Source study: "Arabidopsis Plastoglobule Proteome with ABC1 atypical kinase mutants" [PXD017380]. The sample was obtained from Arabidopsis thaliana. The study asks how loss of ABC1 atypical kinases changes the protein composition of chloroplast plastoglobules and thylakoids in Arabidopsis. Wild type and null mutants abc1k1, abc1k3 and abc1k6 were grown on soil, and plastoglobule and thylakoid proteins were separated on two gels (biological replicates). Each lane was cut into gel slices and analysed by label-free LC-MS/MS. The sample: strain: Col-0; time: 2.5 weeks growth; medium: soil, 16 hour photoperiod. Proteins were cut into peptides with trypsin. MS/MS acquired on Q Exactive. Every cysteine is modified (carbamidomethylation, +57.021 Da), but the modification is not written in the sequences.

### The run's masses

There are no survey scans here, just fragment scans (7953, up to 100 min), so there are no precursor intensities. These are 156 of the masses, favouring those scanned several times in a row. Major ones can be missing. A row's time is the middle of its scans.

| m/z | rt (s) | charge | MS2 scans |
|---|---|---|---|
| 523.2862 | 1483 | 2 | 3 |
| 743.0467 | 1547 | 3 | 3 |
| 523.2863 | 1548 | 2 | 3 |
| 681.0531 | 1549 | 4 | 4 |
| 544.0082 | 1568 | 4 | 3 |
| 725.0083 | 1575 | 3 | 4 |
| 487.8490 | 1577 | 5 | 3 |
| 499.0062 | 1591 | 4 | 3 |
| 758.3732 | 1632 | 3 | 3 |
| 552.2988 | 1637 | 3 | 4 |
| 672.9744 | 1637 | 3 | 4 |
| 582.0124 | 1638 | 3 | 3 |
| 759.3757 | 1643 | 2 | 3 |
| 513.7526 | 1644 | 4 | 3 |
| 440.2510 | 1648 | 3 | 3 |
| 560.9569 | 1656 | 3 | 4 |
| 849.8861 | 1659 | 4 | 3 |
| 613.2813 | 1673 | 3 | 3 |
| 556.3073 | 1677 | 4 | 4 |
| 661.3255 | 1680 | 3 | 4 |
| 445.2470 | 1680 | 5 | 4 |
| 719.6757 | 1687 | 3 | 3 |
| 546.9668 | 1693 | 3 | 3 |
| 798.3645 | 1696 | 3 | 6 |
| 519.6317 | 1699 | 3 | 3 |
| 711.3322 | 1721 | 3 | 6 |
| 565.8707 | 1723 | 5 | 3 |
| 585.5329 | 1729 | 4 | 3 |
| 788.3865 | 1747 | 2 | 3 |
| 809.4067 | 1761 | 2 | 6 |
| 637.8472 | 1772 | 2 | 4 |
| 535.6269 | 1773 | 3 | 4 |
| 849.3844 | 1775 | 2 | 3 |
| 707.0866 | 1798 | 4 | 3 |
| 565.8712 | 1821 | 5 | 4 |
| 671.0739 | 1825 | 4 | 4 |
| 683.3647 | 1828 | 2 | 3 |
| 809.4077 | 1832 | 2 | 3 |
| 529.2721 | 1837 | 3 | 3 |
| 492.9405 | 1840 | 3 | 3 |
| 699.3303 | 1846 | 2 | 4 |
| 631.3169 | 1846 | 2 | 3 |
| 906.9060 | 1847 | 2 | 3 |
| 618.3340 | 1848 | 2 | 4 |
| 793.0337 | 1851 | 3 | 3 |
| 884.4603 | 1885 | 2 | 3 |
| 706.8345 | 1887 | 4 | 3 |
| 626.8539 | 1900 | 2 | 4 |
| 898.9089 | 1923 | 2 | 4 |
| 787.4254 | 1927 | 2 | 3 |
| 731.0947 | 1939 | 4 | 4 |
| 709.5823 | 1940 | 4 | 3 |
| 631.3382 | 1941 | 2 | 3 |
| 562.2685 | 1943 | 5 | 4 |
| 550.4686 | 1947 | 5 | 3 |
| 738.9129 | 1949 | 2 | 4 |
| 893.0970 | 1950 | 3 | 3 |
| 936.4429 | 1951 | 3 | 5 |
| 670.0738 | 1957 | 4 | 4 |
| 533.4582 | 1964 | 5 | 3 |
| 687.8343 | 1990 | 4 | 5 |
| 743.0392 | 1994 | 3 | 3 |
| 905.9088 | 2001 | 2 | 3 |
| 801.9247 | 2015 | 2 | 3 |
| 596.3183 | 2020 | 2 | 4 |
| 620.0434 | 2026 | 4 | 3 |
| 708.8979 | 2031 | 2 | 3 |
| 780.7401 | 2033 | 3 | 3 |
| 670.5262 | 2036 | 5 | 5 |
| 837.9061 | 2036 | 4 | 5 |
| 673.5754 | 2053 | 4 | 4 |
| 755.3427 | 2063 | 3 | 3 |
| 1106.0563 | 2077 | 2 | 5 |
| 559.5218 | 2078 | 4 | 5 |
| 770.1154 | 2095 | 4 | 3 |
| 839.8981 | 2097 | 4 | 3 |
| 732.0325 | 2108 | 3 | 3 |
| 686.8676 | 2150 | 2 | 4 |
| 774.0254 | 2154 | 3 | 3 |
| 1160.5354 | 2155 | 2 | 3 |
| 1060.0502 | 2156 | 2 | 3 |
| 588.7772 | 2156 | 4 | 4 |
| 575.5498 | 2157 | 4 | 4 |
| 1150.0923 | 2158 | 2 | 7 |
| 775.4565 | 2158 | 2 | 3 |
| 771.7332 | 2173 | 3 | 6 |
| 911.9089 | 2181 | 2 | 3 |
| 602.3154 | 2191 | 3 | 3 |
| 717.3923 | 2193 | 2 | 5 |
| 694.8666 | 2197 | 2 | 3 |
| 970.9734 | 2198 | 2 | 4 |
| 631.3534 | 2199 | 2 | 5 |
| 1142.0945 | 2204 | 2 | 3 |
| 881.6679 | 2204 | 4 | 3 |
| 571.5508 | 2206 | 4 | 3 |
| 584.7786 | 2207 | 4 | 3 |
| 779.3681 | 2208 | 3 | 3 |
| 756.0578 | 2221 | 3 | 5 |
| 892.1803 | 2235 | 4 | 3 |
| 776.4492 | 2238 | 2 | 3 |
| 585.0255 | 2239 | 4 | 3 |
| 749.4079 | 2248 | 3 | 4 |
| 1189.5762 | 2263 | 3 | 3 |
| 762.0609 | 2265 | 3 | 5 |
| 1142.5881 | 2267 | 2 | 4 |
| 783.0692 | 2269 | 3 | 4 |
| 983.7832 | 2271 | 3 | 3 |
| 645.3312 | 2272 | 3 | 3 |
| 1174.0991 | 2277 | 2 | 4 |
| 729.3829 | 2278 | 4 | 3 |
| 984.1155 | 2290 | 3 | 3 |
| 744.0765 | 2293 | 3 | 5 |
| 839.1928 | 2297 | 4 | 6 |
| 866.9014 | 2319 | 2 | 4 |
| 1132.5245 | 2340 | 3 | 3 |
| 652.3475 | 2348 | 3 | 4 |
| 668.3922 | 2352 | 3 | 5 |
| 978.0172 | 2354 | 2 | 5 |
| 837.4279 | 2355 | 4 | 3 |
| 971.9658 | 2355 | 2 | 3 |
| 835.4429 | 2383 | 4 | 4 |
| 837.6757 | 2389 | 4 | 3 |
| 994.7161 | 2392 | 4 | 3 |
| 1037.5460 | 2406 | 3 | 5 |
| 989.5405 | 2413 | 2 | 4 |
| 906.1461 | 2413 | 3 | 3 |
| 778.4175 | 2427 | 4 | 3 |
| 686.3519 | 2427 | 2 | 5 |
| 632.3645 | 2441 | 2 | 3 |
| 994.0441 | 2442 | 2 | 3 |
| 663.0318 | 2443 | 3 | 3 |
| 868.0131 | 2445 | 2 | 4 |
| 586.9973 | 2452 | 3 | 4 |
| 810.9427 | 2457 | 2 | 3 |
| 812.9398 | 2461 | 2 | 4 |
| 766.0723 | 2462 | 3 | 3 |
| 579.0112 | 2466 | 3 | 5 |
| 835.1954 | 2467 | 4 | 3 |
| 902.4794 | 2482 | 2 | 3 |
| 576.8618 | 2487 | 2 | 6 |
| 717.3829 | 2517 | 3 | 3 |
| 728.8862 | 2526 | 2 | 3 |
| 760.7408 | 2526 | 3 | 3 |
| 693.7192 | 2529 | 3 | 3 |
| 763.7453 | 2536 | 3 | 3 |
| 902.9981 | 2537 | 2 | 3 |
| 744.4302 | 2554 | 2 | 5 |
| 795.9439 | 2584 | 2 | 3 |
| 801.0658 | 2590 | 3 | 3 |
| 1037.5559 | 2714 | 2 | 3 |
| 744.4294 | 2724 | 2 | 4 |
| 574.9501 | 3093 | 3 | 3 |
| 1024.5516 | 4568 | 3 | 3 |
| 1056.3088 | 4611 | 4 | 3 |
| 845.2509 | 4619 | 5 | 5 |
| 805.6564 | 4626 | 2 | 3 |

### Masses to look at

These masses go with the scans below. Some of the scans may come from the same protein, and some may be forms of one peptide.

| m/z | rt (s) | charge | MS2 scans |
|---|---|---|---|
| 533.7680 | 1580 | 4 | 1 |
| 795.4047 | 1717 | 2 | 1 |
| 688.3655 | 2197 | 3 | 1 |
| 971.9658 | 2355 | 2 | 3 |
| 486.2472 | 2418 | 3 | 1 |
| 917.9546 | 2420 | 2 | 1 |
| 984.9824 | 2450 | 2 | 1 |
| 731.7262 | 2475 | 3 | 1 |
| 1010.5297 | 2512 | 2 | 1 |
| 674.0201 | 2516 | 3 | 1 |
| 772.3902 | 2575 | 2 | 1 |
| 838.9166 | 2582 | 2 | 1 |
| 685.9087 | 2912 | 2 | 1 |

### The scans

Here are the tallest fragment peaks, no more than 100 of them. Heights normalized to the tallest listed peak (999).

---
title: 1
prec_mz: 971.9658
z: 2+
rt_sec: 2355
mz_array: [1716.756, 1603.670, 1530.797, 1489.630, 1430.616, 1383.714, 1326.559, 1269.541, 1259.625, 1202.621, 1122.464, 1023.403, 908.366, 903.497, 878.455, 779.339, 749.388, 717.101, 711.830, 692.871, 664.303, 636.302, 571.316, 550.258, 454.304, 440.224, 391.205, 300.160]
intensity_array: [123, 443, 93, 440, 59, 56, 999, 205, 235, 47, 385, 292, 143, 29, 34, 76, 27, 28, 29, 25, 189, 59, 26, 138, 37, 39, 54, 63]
Fragment assignments:
mz,ion
550.258,y_4
664.303,y_5
779.339,y_6
908.366,y_7
1023.403,y_8
1122.464,y_9
1269.541,y_10
1326.559,y_11
1489.630,y_12
1603.670,y_13
1716.756,y_14
454.304,b_4
903.497,b_8-NH3
Peptide: LLLNYGFVDEDNPYDR 0.99
From: COP9 signalosome complex subunit 3 (AT9943_LOCUS19111, A0A7G2FEI6)

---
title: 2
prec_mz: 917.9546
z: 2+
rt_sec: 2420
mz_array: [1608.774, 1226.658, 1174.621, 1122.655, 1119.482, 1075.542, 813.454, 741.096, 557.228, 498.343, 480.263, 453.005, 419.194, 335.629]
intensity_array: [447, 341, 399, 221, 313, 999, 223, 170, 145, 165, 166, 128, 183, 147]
Fragment assignments:
mz,ion
813.454,y_7
1075.542,y_9
1174.621,y_10
419.194,b_4
Peptide: FGVDNQVDFYAVSFVK 0.90
From: Plastidial pyruvate kinase 3, chloroplastic (PKP3, Q93Z53)

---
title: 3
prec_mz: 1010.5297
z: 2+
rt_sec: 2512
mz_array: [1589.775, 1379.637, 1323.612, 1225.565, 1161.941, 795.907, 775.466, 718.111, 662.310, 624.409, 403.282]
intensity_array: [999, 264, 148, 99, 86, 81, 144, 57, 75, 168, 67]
Fragment assignments:
mz,ion
1225.565,y_10
1379.637,y_12
1589.775,y_14
Peptide: FALVPLGPPLLAYCSNCK 0.60; else other 0.40
From: COP9 signalosome complex subunit 3 (AT9943_LOCUS19111, A0A7G2FEI6), if the peptide is right

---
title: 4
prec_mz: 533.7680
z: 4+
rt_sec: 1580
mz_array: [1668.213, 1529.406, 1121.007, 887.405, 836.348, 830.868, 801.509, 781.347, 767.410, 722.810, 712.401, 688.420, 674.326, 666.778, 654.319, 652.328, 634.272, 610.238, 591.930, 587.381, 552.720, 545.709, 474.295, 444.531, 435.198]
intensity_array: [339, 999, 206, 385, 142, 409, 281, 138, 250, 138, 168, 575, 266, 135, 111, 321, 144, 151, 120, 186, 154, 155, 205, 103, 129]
Fragment assignments:
mz,ion
474.295,y_4
587.381,y_5
688.420,y_6
801.509,y_7
767.410,y_14^2
444.531,b_12^3
722.810,b_13^2
887.405,b_16^2
591.930,b_16^3
Peptide: LNM(+15.99)SHGDHASHQITIDLVK 0.90
From: Plastidial pyruvate kinase 3, chloroplastic (PKP3, Q93Z53)

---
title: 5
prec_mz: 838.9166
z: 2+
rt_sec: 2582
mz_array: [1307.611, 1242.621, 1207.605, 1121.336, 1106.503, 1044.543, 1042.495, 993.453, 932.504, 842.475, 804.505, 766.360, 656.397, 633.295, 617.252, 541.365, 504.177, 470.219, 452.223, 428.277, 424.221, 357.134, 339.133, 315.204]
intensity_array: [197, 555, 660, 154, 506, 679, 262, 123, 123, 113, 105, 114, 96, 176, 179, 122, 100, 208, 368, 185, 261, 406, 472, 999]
Fragment assignments:
mz,ion
315.204,y_3
541.365,y_5
656.397,y_6
842.475,y_7
1044.543,y_9
1207.605,y_10
357.134,b_4
470.219,b_5
633.295,b_6
339.133,b_4-H2O
452.223,b_5-H2O
Peptide: (-17.03)-QTGSLYSDWDLLPAK 0.99
From: Calreticulin-1 (CRT1, O04151)

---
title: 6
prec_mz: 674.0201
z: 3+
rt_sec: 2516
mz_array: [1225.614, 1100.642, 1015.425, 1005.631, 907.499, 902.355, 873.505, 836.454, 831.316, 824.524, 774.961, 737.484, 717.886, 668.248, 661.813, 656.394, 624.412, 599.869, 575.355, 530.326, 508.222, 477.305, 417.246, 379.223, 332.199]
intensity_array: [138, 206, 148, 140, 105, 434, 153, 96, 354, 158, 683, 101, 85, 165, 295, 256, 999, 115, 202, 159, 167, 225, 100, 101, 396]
Fragment assignments:
mz,ion
508.222,y_4
668.248,y_5
831.316,y_6
902.355,y_7
1015.425,y_8
661.813,y_11^2
332.199,b_3
1005.631,b_10
575.355,int PLGPPL
Peptide: FALVPLGPPLLAYCSNCK 0.90
From: COP9 signalosome complex subunit 3 (AT9943_LOCUS19111, A0A7G2FEI6)

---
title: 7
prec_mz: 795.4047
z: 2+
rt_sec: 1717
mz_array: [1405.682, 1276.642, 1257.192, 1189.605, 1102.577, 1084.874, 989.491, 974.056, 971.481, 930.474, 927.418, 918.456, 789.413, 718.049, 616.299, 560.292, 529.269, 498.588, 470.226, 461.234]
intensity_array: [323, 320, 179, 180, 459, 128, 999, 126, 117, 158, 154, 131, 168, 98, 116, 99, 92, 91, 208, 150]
Fragment assignments:
mz,ion
461.234,y_4
789.413,y_7
918.456,y_8
989.491,y_9
1102.577,y_10
1189.605,y_11
1276.642,y_12
1405.682,y_13
971.481,y_9-H2O
470.226,b_5-H2O
Peptide: ALESSIAETQVENAK 0.99
From: At5g04420 (T32M21_20, Q9LZ83)

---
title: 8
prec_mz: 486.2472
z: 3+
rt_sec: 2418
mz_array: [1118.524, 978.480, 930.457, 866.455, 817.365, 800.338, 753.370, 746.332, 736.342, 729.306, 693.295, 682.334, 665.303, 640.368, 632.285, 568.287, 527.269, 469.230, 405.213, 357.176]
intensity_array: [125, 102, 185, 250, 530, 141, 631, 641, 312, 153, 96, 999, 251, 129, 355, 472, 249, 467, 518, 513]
Fragment assignments:
mz,ion
469.230,y_3
632.285,y_4
746.332,y_5
817.365,y_6
930.457,y_7
640.368,b_6
568.287,y_4-CH4SO
682.334,y_5-CH4SO
729.306,y_5-NH3
753.370,y_6-CH4SO
800.338,y_6-NH3
866.455,y_7-CH4SO
357.176,int LDQ
Peptide: AVLDQLANYFM(+15.99)R 0.90
From: COP9 signalosome complex subunit 3 (AT9943_LOCUS19111, A0A7G2FEI6)

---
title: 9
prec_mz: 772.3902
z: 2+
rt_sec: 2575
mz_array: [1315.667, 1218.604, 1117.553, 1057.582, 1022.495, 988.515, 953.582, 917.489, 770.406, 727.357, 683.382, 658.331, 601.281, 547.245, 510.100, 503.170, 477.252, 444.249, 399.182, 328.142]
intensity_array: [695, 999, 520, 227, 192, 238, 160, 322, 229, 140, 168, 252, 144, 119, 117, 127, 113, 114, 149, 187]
Fragment assignments:
mz,ion
683.382,y_5
770.406,y_6
917.489,y_7
988.515,y_8
1117.553,y_9
1218.604,y_10
1315.667,y_11
658.331,y_11^2
601.281,y_10-NH3^2
Peptide: DIPTEAFSFEIFK 0.99
From: COP9 signalosome complex subunit 3 (AT9943_LOCUS19111, A0A7G2FEI6)

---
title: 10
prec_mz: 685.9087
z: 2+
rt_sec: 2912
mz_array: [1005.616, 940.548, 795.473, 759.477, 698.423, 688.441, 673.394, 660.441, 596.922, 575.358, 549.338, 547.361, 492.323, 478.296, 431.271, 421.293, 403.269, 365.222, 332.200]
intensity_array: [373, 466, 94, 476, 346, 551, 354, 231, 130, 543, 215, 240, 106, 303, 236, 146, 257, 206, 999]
Fragment assignments:
mz,ion
673.394,y_6
940.548,y_9
332.200,b_3
431.271,b_4
698.423,b_7
795.473,b_8
1005.616,b_10
403.269,a_4
365.222,int PLGP
492.323,int PPLLA
575.358,int PLGPPL
Peptide: FALVPLGPPLLAY 0.90
From: COP9 signalosome complex subunit 3 (AT9943_LOCUS19111, A0A7G2FEI6)

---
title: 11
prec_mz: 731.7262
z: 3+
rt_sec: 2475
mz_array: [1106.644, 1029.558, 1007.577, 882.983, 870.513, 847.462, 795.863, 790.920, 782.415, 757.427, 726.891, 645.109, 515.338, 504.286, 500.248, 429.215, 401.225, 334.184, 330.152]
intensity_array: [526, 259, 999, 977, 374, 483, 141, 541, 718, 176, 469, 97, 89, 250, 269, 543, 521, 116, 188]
Fragment assignments:
mz,ion
515.338,y_5
757.427,y_7
870.513,y_8
1007.577,y_9
504.286,y_9^2
1106.644,y_10
726.891,y_13^2
790.920,y_14^2
847.462,y_15^2
882.983,y_16^2
429.215,b_4
500.248,b_5
782.415,y_14-NH3^2
Peptide: (-17.03)-QAFVAIQSCVVHLQNVGLAR 0.90
From: COP9 signalosome complex subunit 3 (AT9943_LOCUS19111, A0A7G2FEI6)

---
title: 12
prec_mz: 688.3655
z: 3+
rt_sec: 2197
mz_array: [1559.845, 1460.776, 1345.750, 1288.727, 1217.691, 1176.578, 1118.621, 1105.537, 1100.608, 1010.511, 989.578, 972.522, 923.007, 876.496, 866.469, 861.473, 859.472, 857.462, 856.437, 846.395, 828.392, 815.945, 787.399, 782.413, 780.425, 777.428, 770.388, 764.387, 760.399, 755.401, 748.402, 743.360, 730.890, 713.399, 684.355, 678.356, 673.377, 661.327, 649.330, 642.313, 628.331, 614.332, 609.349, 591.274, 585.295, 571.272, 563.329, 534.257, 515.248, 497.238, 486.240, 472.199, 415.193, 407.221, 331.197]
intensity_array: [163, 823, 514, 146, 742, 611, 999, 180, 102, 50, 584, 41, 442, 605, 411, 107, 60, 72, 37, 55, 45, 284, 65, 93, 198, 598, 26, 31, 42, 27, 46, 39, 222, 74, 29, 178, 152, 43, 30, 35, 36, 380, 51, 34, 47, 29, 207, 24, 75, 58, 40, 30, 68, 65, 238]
Fragment assignments:
mz,ion
563.329,y_4
678.356,y_5
777.428,y_6
876.496,y_7
989.578,y_8
1118.621,y_9
1217.691,y_10
609.349,y_10^2
1288.727,y_11
1345.750,y_12
673.377,y_12^2
1460.776,y_13
730.890,y_13^2
1559.845,y_14
780.425,y_14^2
815.945,y_15^2
866.469,y_16^2
923.007,y_17^2
661.327,y_5-NH3
760.399,y_6-NH3
859.472,y_7-NH3
1100.608,y_9-H2O
857.462,y_16-H2O^2
486.240,b_5-H2O
828.392,b_9-H2O
1010.511,b_11-CH4SO
Peptide: AM(+15.99)LTAVDGAVELVVDRPYK 0.99
From: COP9 signalosome complex subunit 3 (AT9943_LOCUS19111, A0A7G2FEI6)

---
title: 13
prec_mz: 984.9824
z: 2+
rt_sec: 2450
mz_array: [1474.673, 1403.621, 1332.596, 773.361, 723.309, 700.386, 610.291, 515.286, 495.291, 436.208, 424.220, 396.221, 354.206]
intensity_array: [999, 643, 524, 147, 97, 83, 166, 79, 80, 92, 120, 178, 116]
Fragment assignments:
mz,ion
424.220,y_3
610.291,y_4
773.361,y_5
1332.596,y_10
1403.621,y_11
1474.673,y_12
396.221,b_4
495.291,b_5
Peptide: LPANVAAGMEELYWNYK 0.90
From: Glycerol-3-phosphate acyltransferase, chloroplastic (ATS1, Q43307)

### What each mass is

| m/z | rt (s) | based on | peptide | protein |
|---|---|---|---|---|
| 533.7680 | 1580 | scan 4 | LNM(+15.99)SHGDHASHQITIDLVK | PKP3 |
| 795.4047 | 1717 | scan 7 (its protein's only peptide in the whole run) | ALESSIAETQVENAK | At5g04420 (Q9LZ83) (rests on one peptide) |
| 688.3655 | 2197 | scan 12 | AM(+15.99)LTAVDGAVELVVDRPYK | COP9 signalosome complex subunit 3 (A0A7G2FEI6) |
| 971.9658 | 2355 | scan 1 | LLLNYGFVDEDNPYDR | COP9 signalosome complex subunit 3 (A0A7G2FEI6) |
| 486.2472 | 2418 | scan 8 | AVLDQLANYFM(+15.99)R | COP9 signalosome complex subunit 3 (A0A7G2FEI6) |
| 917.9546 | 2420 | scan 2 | FGVDNQVDFYAVSFVK | PKP3 |
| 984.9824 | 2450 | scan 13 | LPANVAAGMEELYWNYK | ATS1 |
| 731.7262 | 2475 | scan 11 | (-17.03)-QAFVAIQSCVVHLQNVGLAR | COP9 signalosome complex subunit 3 (A0A7G2FEI6) |
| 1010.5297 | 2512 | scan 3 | FALVPLGPPLLAYCSNCK (uncertain) | COP9 signalosome complex subunit 3 (A0A7G2FEI6), if the peptide is right |
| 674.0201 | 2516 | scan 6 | FALVPLGPPLLAYCSNCK | COP9 signalosome complex subunit 3 (A0A7G2FEI6) |
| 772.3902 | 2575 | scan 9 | DIPTEAFSFEIFK | COP9 signalosome complex subunit 3 (A0A7G2FEI6) |
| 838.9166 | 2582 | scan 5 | (-17.03)-QTGSLYSDWDLLPAK | CRT1 |
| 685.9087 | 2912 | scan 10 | FALVPLGPPLLAY | COP9 signalosome complex subunit 3 (A0A7G2FEI6) |

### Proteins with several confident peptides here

- Scans 1, 6, 8, 9, 10, 11 and 12: 7 peptides of COP9 signalosome complex subunit 3 (AT9943_LOCUS19111, A0A7G2FEI6). These scans cover residues 657-689, 691-727, 744-759 and 840-851 of its 921 residues. Scan 3 may belong here too.
- Scans 2 and 4: 2 peptides of Plastidial pyruvate kinase 3, chloroplastic (PKP3, Q93Z53). These scans cover residues 130-148 and 275-290 of its 571 residues.